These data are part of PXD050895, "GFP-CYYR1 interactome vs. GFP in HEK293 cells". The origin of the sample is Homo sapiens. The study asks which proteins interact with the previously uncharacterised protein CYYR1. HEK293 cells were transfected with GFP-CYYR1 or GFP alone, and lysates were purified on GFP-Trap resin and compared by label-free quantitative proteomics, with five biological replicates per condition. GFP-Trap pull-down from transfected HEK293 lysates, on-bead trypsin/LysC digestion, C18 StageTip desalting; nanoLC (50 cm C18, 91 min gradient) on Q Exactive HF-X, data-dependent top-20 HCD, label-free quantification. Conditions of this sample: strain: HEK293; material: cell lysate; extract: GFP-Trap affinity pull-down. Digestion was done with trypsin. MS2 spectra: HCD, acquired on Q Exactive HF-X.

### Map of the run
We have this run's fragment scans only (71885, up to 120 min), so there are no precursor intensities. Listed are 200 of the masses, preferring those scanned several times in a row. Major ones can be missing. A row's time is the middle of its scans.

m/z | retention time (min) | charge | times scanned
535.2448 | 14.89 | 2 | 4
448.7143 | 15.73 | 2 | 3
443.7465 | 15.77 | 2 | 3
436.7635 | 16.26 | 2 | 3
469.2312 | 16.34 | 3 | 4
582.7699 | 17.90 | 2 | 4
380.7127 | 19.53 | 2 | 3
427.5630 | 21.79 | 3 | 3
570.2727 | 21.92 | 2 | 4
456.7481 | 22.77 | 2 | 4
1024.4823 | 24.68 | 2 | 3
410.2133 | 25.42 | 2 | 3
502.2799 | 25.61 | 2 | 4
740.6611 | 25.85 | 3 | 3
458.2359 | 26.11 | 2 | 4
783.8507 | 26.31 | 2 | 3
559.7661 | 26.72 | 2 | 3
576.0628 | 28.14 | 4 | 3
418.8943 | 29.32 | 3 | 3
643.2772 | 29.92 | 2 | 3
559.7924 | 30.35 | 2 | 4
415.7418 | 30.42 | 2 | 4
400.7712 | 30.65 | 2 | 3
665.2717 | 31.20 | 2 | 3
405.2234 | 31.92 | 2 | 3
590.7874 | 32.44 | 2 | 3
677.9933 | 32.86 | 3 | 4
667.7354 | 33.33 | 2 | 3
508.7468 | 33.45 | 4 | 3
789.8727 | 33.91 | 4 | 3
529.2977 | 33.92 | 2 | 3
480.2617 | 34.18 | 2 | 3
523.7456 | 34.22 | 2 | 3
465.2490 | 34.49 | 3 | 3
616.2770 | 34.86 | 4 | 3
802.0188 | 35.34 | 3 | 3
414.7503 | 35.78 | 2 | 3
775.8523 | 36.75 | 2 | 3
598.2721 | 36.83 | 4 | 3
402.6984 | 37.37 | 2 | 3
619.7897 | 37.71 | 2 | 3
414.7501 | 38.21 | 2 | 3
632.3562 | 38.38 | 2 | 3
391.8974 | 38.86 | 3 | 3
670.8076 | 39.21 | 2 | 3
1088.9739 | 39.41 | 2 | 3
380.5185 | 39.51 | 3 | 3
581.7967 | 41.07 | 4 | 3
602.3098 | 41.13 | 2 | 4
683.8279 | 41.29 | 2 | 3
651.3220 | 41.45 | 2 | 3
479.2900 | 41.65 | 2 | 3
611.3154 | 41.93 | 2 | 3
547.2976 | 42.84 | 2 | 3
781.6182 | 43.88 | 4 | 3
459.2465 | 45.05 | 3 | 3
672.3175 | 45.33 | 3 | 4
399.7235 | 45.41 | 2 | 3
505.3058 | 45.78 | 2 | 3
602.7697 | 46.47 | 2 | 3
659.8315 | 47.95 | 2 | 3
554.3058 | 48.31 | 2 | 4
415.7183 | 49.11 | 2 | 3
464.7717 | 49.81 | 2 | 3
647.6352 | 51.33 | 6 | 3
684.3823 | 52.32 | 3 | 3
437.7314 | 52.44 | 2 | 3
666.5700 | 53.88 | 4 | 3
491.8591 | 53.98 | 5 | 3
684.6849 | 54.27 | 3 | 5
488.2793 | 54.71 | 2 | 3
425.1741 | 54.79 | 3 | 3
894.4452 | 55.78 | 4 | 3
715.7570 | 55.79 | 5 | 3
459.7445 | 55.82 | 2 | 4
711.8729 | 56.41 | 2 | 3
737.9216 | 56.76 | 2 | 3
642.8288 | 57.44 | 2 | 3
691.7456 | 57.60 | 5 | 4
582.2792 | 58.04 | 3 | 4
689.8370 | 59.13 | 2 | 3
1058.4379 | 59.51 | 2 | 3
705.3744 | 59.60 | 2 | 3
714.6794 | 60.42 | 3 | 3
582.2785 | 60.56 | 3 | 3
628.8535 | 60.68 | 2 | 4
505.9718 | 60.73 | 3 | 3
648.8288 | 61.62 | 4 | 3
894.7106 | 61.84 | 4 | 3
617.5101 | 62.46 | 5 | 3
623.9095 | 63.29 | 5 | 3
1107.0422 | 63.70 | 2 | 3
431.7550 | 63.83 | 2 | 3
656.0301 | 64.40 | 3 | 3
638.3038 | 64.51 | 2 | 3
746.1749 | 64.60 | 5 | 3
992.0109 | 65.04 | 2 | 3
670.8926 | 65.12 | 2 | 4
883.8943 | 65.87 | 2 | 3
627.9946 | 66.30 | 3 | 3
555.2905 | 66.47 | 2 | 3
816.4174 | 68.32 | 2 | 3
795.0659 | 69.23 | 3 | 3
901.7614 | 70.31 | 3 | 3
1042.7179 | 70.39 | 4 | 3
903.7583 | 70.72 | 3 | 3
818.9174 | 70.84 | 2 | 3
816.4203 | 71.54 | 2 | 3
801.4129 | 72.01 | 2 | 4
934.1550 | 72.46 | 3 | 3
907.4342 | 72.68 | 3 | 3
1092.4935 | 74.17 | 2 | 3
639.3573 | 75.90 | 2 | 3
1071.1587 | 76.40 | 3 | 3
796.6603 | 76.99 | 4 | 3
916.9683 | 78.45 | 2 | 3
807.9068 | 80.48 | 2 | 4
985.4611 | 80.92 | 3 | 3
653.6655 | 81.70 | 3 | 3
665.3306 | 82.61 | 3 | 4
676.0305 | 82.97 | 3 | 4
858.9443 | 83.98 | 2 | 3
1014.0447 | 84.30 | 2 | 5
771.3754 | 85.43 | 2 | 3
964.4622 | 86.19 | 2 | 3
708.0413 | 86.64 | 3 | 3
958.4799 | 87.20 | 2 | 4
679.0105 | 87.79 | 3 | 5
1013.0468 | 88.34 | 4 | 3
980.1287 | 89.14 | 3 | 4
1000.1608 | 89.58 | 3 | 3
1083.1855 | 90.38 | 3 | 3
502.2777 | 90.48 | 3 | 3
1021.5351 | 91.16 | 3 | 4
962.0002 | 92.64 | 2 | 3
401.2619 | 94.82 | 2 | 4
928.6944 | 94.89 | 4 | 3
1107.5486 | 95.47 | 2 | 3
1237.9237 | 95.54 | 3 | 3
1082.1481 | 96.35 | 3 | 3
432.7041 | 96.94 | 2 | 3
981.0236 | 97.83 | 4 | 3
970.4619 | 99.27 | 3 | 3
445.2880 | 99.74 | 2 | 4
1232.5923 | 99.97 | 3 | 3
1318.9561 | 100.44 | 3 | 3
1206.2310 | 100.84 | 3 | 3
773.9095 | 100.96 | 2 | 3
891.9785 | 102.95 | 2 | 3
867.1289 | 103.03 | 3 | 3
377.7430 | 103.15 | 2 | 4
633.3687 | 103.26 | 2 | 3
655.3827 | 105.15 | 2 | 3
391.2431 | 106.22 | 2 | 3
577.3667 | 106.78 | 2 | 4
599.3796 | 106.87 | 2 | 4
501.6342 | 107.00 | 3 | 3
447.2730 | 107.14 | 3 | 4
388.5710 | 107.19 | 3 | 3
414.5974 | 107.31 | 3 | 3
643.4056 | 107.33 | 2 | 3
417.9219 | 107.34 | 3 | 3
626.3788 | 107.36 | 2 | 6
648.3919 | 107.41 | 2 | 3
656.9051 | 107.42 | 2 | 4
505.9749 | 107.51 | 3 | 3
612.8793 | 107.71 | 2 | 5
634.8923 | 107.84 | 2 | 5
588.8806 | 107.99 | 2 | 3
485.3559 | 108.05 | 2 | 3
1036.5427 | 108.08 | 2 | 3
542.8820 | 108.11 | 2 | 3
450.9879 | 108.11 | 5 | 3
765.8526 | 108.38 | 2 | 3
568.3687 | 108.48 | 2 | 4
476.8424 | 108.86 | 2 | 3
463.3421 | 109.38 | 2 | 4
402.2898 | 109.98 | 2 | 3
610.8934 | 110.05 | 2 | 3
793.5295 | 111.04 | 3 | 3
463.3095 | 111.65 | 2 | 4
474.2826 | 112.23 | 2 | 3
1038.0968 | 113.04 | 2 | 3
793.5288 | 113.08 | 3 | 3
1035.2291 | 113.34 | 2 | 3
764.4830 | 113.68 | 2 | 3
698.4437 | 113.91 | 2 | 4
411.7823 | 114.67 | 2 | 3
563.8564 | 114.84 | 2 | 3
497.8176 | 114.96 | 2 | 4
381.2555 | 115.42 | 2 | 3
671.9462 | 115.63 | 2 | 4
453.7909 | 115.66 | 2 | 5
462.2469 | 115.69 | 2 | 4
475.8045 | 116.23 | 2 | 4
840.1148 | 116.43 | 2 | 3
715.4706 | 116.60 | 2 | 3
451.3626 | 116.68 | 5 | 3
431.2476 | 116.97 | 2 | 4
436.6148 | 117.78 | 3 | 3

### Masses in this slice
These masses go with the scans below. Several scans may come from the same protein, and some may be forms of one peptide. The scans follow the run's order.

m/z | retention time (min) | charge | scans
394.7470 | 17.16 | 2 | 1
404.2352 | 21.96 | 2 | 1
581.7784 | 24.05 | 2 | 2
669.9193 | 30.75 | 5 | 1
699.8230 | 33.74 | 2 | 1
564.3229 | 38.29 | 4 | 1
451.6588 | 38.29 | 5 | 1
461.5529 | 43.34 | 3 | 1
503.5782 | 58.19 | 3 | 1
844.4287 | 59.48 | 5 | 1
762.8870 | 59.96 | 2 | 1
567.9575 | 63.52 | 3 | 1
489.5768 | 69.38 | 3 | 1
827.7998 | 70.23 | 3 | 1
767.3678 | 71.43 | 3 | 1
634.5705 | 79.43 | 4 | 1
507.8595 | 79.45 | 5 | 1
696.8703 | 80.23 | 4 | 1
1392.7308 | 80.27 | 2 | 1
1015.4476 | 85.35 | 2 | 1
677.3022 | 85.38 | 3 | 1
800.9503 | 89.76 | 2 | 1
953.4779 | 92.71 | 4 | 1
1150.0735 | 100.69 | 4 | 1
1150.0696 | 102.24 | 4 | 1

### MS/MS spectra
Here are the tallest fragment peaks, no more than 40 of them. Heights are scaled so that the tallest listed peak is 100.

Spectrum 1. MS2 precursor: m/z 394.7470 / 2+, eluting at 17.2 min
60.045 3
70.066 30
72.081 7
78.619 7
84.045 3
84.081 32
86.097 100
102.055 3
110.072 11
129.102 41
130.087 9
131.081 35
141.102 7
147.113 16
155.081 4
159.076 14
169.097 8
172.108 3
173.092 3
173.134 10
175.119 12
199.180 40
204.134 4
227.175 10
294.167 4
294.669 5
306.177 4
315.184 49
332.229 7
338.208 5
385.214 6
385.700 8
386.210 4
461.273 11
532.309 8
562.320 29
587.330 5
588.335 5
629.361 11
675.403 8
Candidates, best first: {"LLTEKGK": "99%"}
From: Tyrosine-protein phosphatase non-receptor type 11 (PTPN11, Q06124)
Fragment matches:
  147.113 y1
  204.134 y2
  332.229 y3
  461.273 y4
  562.320 y5
  675.403 y6
  338.208 y6^2
  227.175 b2
  129.102 y1-18
  130.087 y1-17
  199.180 a2
  84.045 imm. E-18
  84.081 imm. K-17
  86.097 imm. L/I
  102.055 imm. E

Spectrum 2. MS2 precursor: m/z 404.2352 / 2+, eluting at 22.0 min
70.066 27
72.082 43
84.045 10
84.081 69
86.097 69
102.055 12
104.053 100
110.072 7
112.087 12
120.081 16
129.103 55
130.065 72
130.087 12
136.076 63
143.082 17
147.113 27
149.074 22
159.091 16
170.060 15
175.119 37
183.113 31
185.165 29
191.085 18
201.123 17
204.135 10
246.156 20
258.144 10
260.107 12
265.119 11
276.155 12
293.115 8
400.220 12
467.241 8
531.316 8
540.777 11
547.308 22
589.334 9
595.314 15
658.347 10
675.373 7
Candidates, best first: {"VIVM[+15.9949]TTK": "85%"}
From: Tyrosine-protein phosphatase non-receptor type 11 (PTPN11, Q06124)
Fragment matches:
  147.113 y1
  595.314 y5
  129.103 y1-18
  130.087 y1-17
  531.316 y5-64
  185.165 a2
  72.082 imm. V
  84.081 imm. K-17
  86.097 imm. L/I
  104.053 imm. M

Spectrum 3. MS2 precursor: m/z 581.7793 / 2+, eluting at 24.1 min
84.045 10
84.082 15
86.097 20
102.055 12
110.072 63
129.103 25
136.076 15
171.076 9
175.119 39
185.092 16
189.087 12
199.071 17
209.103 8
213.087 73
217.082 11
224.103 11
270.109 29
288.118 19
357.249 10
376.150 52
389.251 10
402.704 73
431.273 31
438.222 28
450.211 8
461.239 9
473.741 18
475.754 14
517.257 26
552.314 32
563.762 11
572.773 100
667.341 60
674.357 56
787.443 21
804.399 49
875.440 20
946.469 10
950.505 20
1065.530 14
Candidates, best first: {"ESAAHDYTLR": "99%"}
From: Tyrosine-protein phosphatase non-receptor type 11 (PTPN11, Q06124)
Fragment matches:
  175.119 y1
  389.251 y3
  552.314 y4
  667.341 y5
  804.399 y6
  402.704 y6^2
  875.440 y7
  438.222 y7^2
  946.469 y8
  473.741 y8^2
  517.257 y9^2
  217.082 b2
  288.118 b3
  199.071 b2-18
  270.109 b3-18
  102.055 a1
  189.087 a2
  572.773 parent-18^2
  209.103 internal-AH
  84.045 imm. E-18
  86.097 imm. L/I
  110.072 imm. H
  136.076 imm. Y

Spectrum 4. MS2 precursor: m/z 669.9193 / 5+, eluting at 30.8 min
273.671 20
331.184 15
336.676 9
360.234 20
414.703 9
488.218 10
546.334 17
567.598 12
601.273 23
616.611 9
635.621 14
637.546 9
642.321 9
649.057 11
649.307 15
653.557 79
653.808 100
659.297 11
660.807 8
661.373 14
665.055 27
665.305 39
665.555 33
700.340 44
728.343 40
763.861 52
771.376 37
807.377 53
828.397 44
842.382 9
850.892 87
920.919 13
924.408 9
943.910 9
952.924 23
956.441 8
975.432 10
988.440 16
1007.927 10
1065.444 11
Candidates, best first: no peptide assigned

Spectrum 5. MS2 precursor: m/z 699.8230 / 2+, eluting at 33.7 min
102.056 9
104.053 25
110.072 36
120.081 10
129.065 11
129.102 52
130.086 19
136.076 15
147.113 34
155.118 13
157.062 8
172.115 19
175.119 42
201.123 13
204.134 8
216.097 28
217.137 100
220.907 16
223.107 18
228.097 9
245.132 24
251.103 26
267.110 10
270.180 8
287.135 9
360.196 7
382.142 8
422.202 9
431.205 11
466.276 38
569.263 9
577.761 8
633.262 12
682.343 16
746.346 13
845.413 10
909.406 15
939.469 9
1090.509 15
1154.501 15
Candidates, best first: {"MLSSAYISDHM[+15.9949]K": "99%"}
From: Myc-associated zinc finger protein (MAZ, P56270)
Fragment matches:
  147.113 y1
  431.205 y3
  633.262 y5
  746.346 y6
  909.406 y7
  1154.501 y10
  577.761 y10^2
  245.132 b2
  129.102 y1-18
  130.086 y1-17
  569.263 y5-64
  845.413 y7-64
  1090.509 y10-64
  217.137 a2
  201.123 internal-LS
  104.053 imm. M
  110.072 imm. H
  136.076 imm. Y

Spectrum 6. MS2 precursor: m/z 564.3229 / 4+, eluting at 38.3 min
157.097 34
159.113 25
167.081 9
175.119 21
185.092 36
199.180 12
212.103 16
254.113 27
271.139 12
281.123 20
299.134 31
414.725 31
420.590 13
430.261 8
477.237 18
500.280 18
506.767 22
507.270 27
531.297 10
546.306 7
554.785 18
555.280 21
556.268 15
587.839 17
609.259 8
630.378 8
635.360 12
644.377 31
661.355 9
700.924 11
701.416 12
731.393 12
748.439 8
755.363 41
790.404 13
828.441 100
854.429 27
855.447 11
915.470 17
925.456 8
Candidates, best first: {"IIHRDIKPSNLLVGEDGHIK": "90%"}
From: Calcium/calmodulin-dependent protein kinase kinase 2 (CAMKK2, Q96RR4)
Fragment matches:
  755.363 y7
  854.429 y8
  635.360 b5
  748.439 b6
  587.839 b10^2
  644.377 b11^2
  700.924 b12^2
  430.261 b7-17^2
  199.180 a2
  281.123 internal-PSN-18
  299.134 internal-PSN

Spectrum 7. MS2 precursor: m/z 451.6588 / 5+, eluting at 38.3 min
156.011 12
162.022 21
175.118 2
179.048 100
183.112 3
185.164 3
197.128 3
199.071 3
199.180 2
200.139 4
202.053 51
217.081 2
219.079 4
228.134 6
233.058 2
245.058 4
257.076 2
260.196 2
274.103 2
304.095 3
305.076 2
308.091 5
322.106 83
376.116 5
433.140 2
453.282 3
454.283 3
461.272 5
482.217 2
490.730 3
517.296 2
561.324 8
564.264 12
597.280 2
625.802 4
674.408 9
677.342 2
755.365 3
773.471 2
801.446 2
Candidates, best first: {"IIHRDIKPSNLLVGEDGHIK": "60%"}
From: Calcium/calmodulin-dependent protein kinase kinase 2 (CAMKK2, Q96RR4), if the peptide is right
Fragment matches:
  260.196 y2
  454.283 y4
  755.365 y7
  801.446 y15-18^2
  199.180 a2

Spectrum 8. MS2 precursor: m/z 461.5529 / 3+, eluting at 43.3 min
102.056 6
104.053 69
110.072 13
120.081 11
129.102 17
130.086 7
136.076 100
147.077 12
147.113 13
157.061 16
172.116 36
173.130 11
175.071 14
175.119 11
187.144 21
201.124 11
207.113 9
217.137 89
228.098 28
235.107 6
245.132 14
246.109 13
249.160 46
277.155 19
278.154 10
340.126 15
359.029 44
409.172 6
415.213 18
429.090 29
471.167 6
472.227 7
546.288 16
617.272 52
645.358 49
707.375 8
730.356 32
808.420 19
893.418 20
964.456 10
Compared with scan 5, the neutral mass is about 15.99 Da lighter. The peaks in common include scan 5's b2 and y1. Moved by the same mass: that scan's y3 to 415.213, y5 to 617.272, y6 to 730.356, y7 to 893.418.
Candidates, best first: {"MLSSAYISDHMK": "99%"}
From: Myc-associated zinc finger protein (MAZ, P56270)
Fragment matches:
  147.113 y1
  278.154 y2
  415.213 y3
  617.272 y5
  730.356 y6
  893.418 y7
  964.456 y8
  245.132 b2
  129.102 y1-18
  130.086 y1-17
  472.227 b5-18
  217.137 a2
  147.077 internal-SS-28
  157.061 internal-SS-18
  173.130 internal-LS-28
  175.071 internal-SS
  201.124 internal-LS
  207.113 internal-AY-28
  228.098 internal-SSA-18
  235.107 internal-AY
  246.109 internal-SSA
  249.160 internal-YI-28
  277.155 internal-YI
  340.126 internal-SDH
  409.172 internal-SSAY
  471.167 internal-SDHM
  104.053 imm. M
  110.072 imm. H
  136.076 imm. Y

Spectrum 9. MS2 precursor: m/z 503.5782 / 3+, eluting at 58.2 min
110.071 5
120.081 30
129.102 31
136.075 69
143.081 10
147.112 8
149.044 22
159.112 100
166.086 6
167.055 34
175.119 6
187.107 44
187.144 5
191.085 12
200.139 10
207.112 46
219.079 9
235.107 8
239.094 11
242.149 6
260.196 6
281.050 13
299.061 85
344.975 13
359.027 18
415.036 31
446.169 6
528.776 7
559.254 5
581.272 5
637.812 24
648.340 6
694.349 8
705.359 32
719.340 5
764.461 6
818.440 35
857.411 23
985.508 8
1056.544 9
Candidates, best first: {"AYSMAKYLRDSGF": "99%"}
From: Profilin-2 (PFN2, P35080)
Fragment matches:
  166.086 y1
  581.272 y5
  694.349 y6
  857.411 y7
  985.508 y8
  1056.544 y9
  528.776 y9^2
  637.812 y11^2
  719.340 y12^2
  235.107 b2
  207.112 a2
  120.081 imm. F
  136.075 imm. Y

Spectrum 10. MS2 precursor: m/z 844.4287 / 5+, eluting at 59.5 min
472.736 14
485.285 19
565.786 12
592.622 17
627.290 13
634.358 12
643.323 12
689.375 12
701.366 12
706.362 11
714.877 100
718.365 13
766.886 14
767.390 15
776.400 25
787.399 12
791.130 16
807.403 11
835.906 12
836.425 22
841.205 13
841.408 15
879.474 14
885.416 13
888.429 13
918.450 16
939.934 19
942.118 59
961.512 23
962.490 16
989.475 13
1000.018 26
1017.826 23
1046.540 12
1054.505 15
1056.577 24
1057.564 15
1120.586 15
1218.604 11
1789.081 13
Candidates, best first: {"RPTVESHHVSITGMQDCVQLNQYTLKDEIGKGSYGVVK selected as M+1": "90%"}
From: Calcium/calmodulin-dependent protein kinase kinase 2 (CAMKK2, Q96RR4)
Fragment matches:
  1000.018 y18^2
  1056.577 y19^2
  1120.586 y20^2
  807.403 b7
  472.736 b8^2
  565.786 b10^2
  701.366 b13^2
  766.886 b14^2
  888.429 b16^2
  592.622 b16^3
  939.934 b17^2
  989.475 b18^2
  634.358 y6-18
  767.390 b14^2 isotope

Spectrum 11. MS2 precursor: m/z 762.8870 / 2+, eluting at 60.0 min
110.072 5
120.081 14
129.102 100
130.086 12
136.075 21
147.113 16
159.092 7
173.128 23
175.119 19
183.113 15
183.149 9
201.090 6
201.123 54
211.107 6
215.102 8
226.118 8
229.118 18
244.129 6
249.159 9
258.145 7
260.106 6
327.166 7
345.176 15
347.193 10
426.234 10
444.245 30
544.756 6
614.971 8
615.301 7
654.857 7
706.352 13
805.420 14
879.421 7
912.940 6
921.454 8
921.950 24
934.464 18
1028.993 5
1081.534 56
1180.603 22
Candidates, best first: {"TDKVFEVMLATDR": "99%"}
From: Protein-L-isoaspartate(D-aspartate) O-methyltransferase (PCMT1, P22061)
Fragment matches:
  175.119 y1
  706.352 y6
  805.420 y7
  934.464 y8
  1081.534 y9
  1180.603 y10
  654.857 y11^2
  345.176 b3
  444.245 b4
  327.166 b3-18
  426.234 b4-18
  120.081 imm. F

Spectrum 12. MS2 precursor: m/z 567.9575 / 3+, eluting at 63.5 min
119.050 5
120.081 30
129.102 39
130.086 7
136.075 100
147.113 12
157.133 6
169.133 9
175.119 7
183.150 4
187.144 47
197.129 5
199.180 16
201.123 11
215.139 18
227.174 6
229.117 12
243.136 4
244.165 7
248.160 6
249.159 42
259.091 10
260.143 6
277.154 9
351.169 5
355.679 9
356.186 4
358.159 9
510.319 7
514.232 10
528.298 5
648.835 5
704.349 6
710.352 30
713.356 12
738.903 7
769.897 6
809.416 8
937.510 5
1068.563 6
Candidates, best first: {"YLEEVMKVPVYCTK": "99%"}
From: Phosphoacetylglucosamine mutase (PGM3, O95394)
Fragment matches:
  147.113 y1
  248.160 y2
  351.169 y3
  514.232 y4
  710.352 y6
  355.679 y6^2
  809.416 y7
  937.510 y8
  1068.563 y9
  648.835 y11^2
  713.356 y12^2
  769.897 y13^2
  277.154 b2
  129.102 y1-18
  130.086 y1-17
  704.349 y12-18^2
  249.159 a2
  169.133 internal-VP-28
  197.129 internal-VP
  201.123 internal-EV-28
  229.117 internal-EV
  259.091 internal-EE
  260.143 internal-MK
  358.159 internal-EEV
  136.075 imm. Y

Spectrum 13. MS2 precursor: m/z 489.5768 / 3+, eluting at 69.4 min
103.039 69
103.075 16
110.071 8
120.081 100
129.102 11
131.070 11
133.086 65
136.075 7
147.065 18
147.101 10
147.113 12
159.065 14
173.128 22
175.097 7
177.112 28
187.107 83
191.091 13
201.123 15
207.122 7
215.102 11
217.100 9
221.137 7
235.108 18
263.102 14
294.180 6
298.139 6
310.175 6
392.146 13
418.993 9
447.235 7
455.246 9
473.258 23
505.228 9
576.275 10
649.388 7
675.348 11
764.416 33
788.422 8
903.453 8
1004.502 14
Candidates, best first: {"FDSLTDLVEHYK": "99%"}
From: Tyrosine-protein phosphatase non-receptor type 11 (PTPN11, Q06124)
Fragment matches:
  147.113 y1
  310.175 y2
  447.235 y3
  576.275 y4
  675.348 y5
  788.422 y6
  903.453 y7
  1004.502 y8
  263.102 b2
  129.102 y1-18
  235.108 a2
  110.071 imm. H
  120.081 imm. F
  136.075 imm. Y

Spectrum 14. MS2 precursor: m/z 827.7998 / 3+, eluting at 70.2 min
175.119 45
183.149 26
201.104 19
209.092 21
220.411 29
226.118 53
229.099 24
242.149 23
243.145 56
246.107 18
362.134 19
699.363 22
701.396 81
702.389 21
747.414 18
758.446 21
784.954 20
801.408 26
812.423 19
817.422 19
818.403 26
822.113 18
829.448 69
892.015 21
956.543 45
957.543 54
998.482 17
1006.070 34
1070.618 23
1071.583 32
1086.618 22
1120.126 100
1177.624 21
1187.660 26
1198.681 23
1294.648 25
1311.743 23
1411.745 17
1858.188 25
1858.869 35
Candidates, best first: {"KNPMVETLGTVLQLKQPLNTTR": "98%"}
From: Tyrosine-protein phosphatase non-receptor type 11 (PTPN11, Q06124)
Fragment matches:
  175.119 y1
  701.396 y6
  829.448 y7
  957.543 y8
  1070.618 y9
  1198.681 y10
  1311.743 y11
  784.954 y14^2
  892.015 y16^2
  956.543 y17^2
  1006.070 y18^2
  1071.583 y19^2
  1120.126 y20^2
  243.145 b2
  699.363 b6
  1411.745 b13
  812.423 y7-17
  226.118 b2-17
  822.113 parent-17^3
  201.104 internal-PM-28
  229.099 internal-PM
  242.149 internal-LQ

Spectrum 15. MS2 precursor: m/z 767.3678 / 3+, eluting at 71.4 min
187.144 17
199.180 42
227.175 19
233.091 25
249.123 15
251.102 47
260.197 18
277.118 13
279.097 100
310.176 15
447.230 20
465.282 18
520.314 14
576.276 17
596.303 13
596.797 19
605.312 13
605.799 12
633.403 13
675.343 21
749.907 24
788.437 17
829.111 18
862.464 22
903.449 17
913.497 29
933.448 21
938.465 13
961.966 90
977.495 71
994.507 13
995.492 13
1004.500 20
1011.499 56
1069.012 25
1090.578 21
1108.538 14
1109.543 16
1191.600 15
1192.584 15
Against scan 13, the neutral mass is about 833.37 Da heavier. Shared peaks include that scan's y2, y3, y4, y5, y6, y7 and y8.
Candidates, best first: {"YDVGGGERFDSLTDLVEHYK": "99%"}
From: Tyrosine-protein phosphatase non-receptor type 11 (PTPN11, Q06124)
Fragment matches:
  310.176 y2
  447.230 y3
  576.276 y4
  675.343 y5
  788.437 y6
  903.449 y7
  1004.500 y8
  933.448 y16^2
  961.966 y17^2
  1011.499 y18^2
  1069.012 y19^2
  279.097 b2
  251.102 a2
Likely also present: IITHPNFNGNTLDNDIM[+15.9949]LIK, charge 3, m/z 767.06; its peaks: b2 227.175, y2 260.197, b4 465.282, y4 520.314, y5 633.403, y7 862.464, y8 977.495, b9 994.507, y9 1090.578

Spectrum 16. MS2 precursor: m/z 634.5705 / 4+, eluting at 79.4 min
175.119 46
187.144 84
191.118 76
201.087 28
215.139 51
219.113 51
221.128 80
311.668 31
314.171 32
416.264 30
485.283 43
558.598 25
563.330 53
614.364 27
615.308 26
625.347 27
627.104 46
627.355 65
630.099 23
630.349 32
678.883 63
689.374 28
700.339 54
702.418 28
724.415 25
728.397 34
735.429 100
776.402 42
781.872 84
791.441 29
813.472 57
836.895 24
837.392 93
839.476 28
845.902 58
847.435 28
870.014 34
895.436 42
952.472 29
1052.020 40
Candidates, best first: {"FATLAELVQYYMEHHGQLKEK": "90%"}
From: Tyrosine-protein phosphatase non-receptor type 11 (PTPN11, Q06124)
Fragment matches:
  702.418 y6
  839.476 y7
  700.339 y11^2
  781.872 y12^2
  845.902 y13^2
  895.436 y14^2
  1052.020 y17^2
  219.113 b2
  836.895 y13-18^2
  837.392 y13-17^2
  615.308 b6-18
  728.397 b7-18
  191.118 a2
  314.171 internal-LAE

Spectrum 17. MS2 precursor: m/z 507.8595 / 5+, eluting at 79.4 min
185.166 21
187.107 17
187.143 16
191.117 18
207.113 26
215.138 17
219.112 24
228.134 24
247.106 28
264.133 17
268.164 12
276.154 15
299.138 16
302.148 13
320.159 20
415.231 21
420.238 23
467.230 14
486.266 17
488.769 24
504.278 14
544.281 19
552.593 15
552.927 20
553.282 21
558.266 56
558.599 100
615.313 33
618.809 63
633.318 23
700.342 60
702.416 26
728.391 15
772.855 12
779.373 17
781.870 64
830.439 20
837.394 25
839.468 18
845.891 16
The same neutral mass as scan 16, at another charge and at about the same time. The peaks in common include that scan's b2, y6, y7, y11^2, y12^2 and y13^2.
Candidates, best first: {"FATLAELVQYYMEHHGQLKEK": "99%"}
From: Tyrosine-protein phosphatase non-receptor type 11 (PTPN11, Q06124)
Fragment matches:
  276.154 y2
  702.416 y6
  839.468 y7
  420.238 y7^2
  488.769 y8^2
  553.282 y9^2
  618.809 y10^2
  700.342 y11^2
  467.230 y11^3
  781.870 y12^2
  845.891 y13^2
  219.112 b2
  320.159 b3
  504.278 b5
  633.318 b6
  544.281 y9-18^2
  772.855 y12-18^2
  837.394 y13-17^2
  302.148 b3-18
  415.231 b4-18
  486.266 b5-18
  615.313 b6-18
  728.391 b7-18
  191.117 a2
  187.143 internal-TL-28
  215.138 internal-TL
  228.134 internal-VQ

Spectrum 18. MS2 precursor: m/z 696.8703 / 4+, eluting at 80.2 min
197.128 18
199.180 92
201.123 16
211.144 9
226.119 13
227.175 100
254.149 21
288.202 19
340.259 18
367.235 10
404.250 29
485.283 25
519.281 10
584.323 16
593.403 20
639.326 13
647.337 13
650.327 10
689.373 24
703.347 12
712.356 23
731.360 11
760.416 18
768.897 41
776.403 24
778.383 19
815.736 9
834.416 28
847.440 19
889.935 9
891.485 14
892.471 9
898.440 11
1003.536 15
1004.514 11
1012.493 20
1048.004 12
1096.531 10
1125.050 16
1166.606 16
Candidates, best first: {"LILPVGPAGGNQMLEQYDKLQDGSIK": "99%"}
From: Protein-L-isoaspartate(D-aspartate) O-methyltransferase (PCMT1, P22061)
Fragment matches:
  404.250 y4
  519.281 y5
  647.337 y6
  760.416 y7
  1003.536 y9
  1166.606 y10
  712.356 y12^2
  768.897 y13^2
  834.416 y14^2
  898.440 y15^2
  1012.493 y18^2
  1048.004 y19^2
  1096.531 y20^2
  731.360 y20^3
  1125.050 y21^2
  815.736 y23^3
  227.175 b2
  340.259 b3
  593.403 b6
  639.326 y11-17^2
  703.347 y12-18^2
  889.935 y15-17^2
  1004.514 b19-17^2
  199.180 a2
  197.128 internal-PV
  201.123 internal-SI
  211.144 internal-LP
  226.119 internal-GPA
  254.149 internal-PVG
  367.235 internal-LPVG

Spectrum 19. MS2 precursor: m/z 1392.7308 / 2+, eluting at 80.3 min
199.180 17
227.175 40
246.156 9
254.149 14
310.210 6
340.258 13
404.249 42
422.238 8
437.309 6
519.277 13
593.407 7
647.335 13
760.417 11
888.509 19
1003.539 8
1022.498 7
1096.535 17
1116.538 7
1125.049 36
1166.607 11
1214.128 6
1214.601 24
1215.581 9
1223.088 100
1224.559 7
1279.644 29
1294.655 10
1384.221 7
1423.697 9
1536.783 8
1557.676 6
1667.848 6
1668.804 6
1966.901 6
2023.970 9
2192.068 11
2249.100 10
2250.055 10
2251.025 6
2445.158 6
The same neutral mass as scan 18, at another charge and at about the same time. The peaks in common include scan 18's y4, y5, y6, y7, y9, y10, y20^2 and y21^2.
Candidates, best first: {"LILPVGPAGGNQMLEQYDKLQDGSIK": "99%"}
From: Protein-L-isoaspartate(D-aspartate) O-methyltransferase (PCMT1, P22061)
Fragment matches:
  404.249 y4
  519.277 y5
  647.335 y6
  760.417 y7
  888.509 y8
  1003.539 y9
  1166.607 y10
  1294.655 y11
  1423.697 y12
  1536.783 y13
  1667.848 y14
  2023.970 y18
  2192.068 y20
  1096.535 y20^2
  2249.100 y21
  1125.049 y21^2
  1223.088 y23^2
  1279.644 y24^2
  227.175 b2
  340.258 b3
  437.309 b4
  593.407 b6
  1116.538 y21-17^2
  1214.601 y23-17^2
  199.180 a2
  1384.221 parent-17^2
  254.149 internal-PVG
  310.210 internal-LPV
  422.238 internal-PVGPA

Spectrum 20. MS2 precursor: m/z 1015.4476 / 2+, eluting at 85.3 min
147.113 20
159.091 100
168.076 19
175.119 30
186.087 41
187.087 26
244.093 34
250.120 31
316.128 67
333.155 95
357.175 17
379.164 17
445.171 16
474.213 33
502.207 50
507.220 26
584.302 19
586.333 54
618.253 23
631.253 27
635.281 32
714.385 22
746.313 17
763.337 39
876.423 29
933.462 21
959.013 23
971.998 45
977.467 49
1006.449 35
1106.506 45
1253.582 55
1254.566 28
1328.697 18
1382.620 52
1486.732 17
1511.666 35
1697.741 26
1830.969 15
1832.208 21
Candidates, best first: {"QGFWEEFETLQQQECK": "99%"}
From: Tyrosine-protein phosphatase non-receptor type 11 (PTPN11, Q06124)
Fragment matches:
  147.113 y1
  250.120 y2
  379.164 y3
  507.220 y4
  635.281 y5
  763.337 y6
  876.423 y7
  977.467 y8
  1106.506 y9
  1253.582 y10
  1382.620 y11
  1511.666 y12
  1697.741 y13
  186.087 b2
  333.155 b3
  618.253 y5-17
  746.313 y6-17
  168.076 b2-18
  316.128 b3-17
  502.207 b4-17
  631.253 b5-17
  1006.449 parent-18^2
  445.171 internal-WEE
  159.091 imm. W

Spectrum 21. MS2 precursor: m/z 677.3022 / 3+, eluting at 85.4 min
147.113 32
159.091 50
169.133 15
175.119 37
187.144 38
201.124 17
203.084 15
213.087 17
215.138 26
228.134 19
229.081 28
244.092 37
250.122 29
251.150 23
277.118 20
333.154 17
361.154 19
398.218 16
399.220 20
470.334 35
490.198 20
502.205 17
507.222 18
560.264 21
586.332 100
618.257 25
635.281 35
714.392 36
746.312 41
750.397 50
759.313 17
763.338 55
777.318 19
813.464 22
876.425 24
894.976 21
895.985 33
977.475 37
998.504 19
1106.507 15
Same neutral mass as scan 20, at another charge and at about the same time. The peaks in common include scan 20's y1, y2, y4, y5, y6, y7, y8 and y9.
Candidates, best first: {"QGFWEEFETLQQQECK": "99%"}
From: Tyrosine-protein phosphatase non-receptor type 11 (PTPN11, Q06124)
Fragment matches:
  147.113 y1
  250.122 y2
  507.222 y4
  635.281 y5
  763.338 y6
  876.425 y7
  977.475 y8
  1106.507 y9
  333.154 b3
  777.318 b6
  361.154 y3-18
  490.198 y4-17
  618.257 y5-17
  746.312 y6-17
  502.205 b4-17
  759.313 b6-18
  187.144 internal-TL-28
  215.138 internal-TL
  277.118 internal-EF
  159.091 imm. W

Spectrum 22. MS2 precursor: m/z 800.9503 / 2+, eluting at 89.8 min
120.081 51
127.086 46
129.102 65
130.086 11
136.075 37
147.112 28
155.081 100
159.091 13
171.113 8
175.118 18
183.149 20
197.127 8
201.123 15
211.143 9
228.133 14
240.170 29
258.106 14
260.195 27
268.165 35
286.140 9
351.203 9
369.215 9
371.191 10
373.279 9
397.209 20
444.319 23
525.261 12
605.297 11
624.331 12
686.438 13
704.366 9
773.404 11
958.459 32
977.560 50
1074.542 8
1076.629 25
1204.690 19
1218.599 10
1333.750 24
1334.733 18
Candidates, best first: {"GPIEQVYQEIAILK": "99%"}
From: Calcium/calmodulin-dependent protein kinase kinase 2 (CAMKK2, Q96RR4)
Fragment matches:
  147.112 y1
  260.195 y2
  373.279 y3
  444.319 y4
  686.438 y6
  977.560 y8
  1076.629 y9
  1204.690 y10
  1333.750 y11
  155.081 b2
  268.165 b3
  397.209 b4
  525.261 b5
  624.331 b6
  129.102 y1-18
  130.086 y1-17
  127.086 a2
  240.170 a3
  369.215 a4
  183.149 internal-PI-28
  211.143 internal-PI
  228.133 internal-QV
  258.106 internal-EQ
  371.191 internal-IEQ
  136.075 imm. Y

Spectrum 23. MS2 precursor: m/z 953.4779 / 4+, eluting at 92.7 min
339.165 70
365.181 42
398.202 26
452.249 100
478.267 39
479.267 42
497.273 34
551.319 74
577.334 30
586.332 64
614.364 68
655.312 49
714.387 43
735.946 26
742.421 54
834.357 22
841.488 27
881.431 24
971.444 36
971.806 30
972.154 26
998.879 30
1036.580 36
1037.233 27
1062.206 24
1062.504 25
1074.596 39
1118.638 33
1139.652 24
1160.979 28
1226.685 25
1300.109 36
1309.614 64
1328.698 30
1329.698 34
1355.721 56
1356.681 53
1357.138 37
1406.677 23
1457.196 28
Candidates, best first: {"LSQSVIDGVTVLGGQFHDYGLLTTPQLHYMVYCR": "60%"}
From: Phosphoacetylglucosamine mutase (PGM3, O95394), if the peptide is right
Fragment matches:
  834.357 y6
  1309.614 y10
  655.312 y10^2
  1300.109 y22^2
  398.202 b4-18
  497.273 b5-18

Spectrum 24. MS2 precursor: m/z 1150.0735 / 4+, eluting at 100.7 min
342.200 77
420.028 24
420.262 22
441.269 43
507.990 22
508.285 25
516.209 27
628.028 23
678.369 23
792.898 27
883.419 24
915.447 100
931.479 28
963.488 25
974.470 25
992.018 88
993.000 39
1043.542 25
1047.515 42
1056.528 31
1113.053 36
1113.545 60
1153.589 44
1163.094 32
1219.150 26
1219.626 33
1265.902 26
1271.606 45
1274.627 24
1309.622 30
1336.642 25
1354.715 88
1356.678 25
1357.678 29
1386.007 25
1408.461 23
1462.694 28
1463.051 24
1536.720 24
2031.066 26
Candidates, best first: {"LVEVLDDPNEDHLYMVFELVNQ[+0.9840]GPVM[+15.9949]EVPTLKPLSEDQAR selected as M+1": "50%", "LVEVLDDPNEDHLYMVFELVN[+0.9840]QGPVM[+15.9949]EVPTLKPLSEDQAR selected as M+1": "25%", "LVEVLDDPNEDHLYMVFELVNQGPVM[+15.9949]EVPTLKPLSEDQAR selected as M+2": "10%"}
A deamidated peptide is hard to tell from a heavier isotope of the unmodified one.
From: Calcium/calmodulin-dependent protein kinase kinase 2 (CAMKK2, Q96RR4)
Fragment matches, taking the likeliest candidate:
  915.447 y8
  1043.542 y9
  1354.715 y12
  963.488 y17^2
  992.018 y18^2
  1056.528 y19^2
  1113.545 y20^2
  1163.094 y21^2
  1219.626 y22^2
  1357.678 y24^2
  1271.606 y33^3
  1386.007 y36^3
  342.200 b3
  441.269 b4
  1047.515 y19-18^2
  883.419 b15-18^2

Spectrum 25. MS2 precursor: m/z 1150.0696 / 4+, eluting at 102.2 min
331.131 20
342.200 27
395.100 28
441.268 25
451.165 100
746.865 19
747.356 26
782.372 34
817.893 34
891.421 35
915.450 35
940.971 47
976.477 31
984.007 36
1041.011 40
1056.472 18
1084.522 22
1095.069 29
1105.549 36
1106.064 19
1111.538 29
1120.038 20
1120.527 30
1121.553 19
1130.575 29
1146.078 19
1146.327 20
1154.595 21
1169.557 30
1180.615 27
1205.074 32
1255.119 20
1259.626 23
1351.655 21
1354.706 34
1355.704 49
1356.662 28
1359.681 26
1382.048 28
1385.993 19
Candidates, best first: {"LVEVLDDPNEDHLYM[+15.9949]VFELVN[+0.9840]QGPVMEVPTLKPLSEDQAR selected as M+1": "25%", "LVEVLDDPN[+0.9840]EDHLYM[+15.9949]VFELVNQGPVMEVPTLKPLSEDQAR selected as M+1": "15%", "LVEVLDDPNEDHLYM[+15.9949]VFELVNQGPVMEVPTLKPLSEDQAR selected as M+2": "10%", "LVEVLDDPNEDHLYM[+15.9949]VFELVNQ[+0.9840]GPVMEVPTLKPLSEDQAR selected as M+1": "10%"}
A deamidated peptide is hard to tell from a heavier isotope of the unmodified one.
From: Calcium/calmodulin-dependent protein kinase kinase 2 (CAMKK2, Q96RR4), if the peptide is right
Fragment matches, taking the likeliest candidate:
  915.450 y8
  1354.706 y12
  984.007 y18^2
  1105.549 y20^2
  1385.993 y36^3
  342.200 b3
  441.268 b4
  1146.078 y21-18^2
  817.893 b14-18^2
  1355.704 y12 isotope

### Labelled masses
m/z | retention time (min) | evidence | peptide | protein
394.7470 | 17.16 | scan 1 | LLTEKGK | PTPN11
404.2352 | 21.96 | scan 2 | VIVM[+15.9949]TTK | PTPN11
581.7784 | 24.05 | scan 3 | ESAAHDYTLR | PTPN11
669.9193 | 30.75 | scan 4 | no label | -
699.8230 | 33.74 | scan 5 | MLSSAYISDHM[+15.9949]K | MAZ
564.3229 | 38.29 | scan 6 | IIHRDIKPSNLLVGEDGHIK | CAMKK2
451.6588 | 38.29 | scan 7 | IIHRDIKPSNLLVGEDGHIK (uncertain) | CAMKK2, if the peptide is right
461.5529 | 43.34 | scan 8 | MLSSAYISDHMK | MAZ
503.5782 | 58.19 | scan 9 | AYSMAKYLRDSGF | PFN2
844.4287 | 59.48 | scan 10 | RPTVESHHVSITGMQDCVQLNQYTLKDEIGKGSYGVVK selected as M+1 | CAMKK2
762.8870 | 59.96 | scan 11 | TDKVFEVMLATDR | PCMT1
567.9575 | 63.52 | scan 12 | YLEEVMKVPVYCTK | PGM3
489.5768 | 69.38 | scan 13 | FDSLTDLVEHYK | PTPN11
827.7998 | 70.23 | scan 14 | KNPMVETLGTVLQLKQPLNTTR | PTPN11
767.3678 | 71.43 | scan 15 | YDVGGGERFDSLTDLVEHYK | PTPN11
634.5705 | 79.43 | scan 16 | FATLAELVQYYMEHHGQLKEK | PTPN11
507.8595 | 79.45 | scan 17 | FATLAELVQYYMEHHGQLKEK | PTPN11
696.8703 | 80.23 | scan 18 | LILPVGPAGGNQMLEQYDKLQDGSIK | PCMT1
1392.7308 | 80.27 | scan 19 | LILPVGPAGGNQMLEQYDKLQDGSIK | PCMT1
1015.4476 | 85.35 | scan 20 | QGFWEEFETLQQQECK | PTPN11
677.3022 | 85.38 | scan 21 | QGFWEEFETLQQQECK | PTPN11
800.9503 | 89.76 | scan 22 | GPIEQVYQEIAILK | CAMKK2
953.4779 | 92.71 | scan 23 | LSQSVIDGVTVLGGQFHDYGLLTTPQLHYMVYCR (uncertain) | PGM3, if the peptide is right
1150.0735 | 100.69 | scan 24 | LVEVLDDPNEDHLYMVFELVNQ[+0.9840]GPVM[+15.9949]EVPTLKPLSEDQAR selected as M+1 (uncertain) | CAMKK2
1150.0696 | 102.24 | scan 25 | LVEVLDDPNEDHLYM[+15.9949]VFELVN[+0.9840]QGPVMEVPTLKPLSEDQAR selected as M+1 (only a guess) | CAMKK2, if the peptide is right

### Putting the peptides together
- Scans 1, 2, 3, 13, 14, 15, 16, 17, 20 and 21: 8 peptides of Tyrosine-protein phosphatase non-receptor type 11 (PTPN11, Q06124). These scans cover residues 71-91, 125-131, 179-220, 245-260, 352-358 and 390-399 of its 593 residues.
- Scans 6, 10, 22 and 24: 4 peptides of Calcium/calmodulin-dependent protein kinase kinase 2 (CAMKK2, Q96RR4). These scans cover residues 143-180, 228-241, 251-290 and 308-327 of its 588 residues. Scans 7 and 25 may belong here too.
- Scans 11, 18 and 19: 2 peptides of Protein-L-isoaspartate(D-aspartate) O-methyltransferase (PCMT1, P22061). These scans cover residues 25-37 and 179-204 of its 227 residues.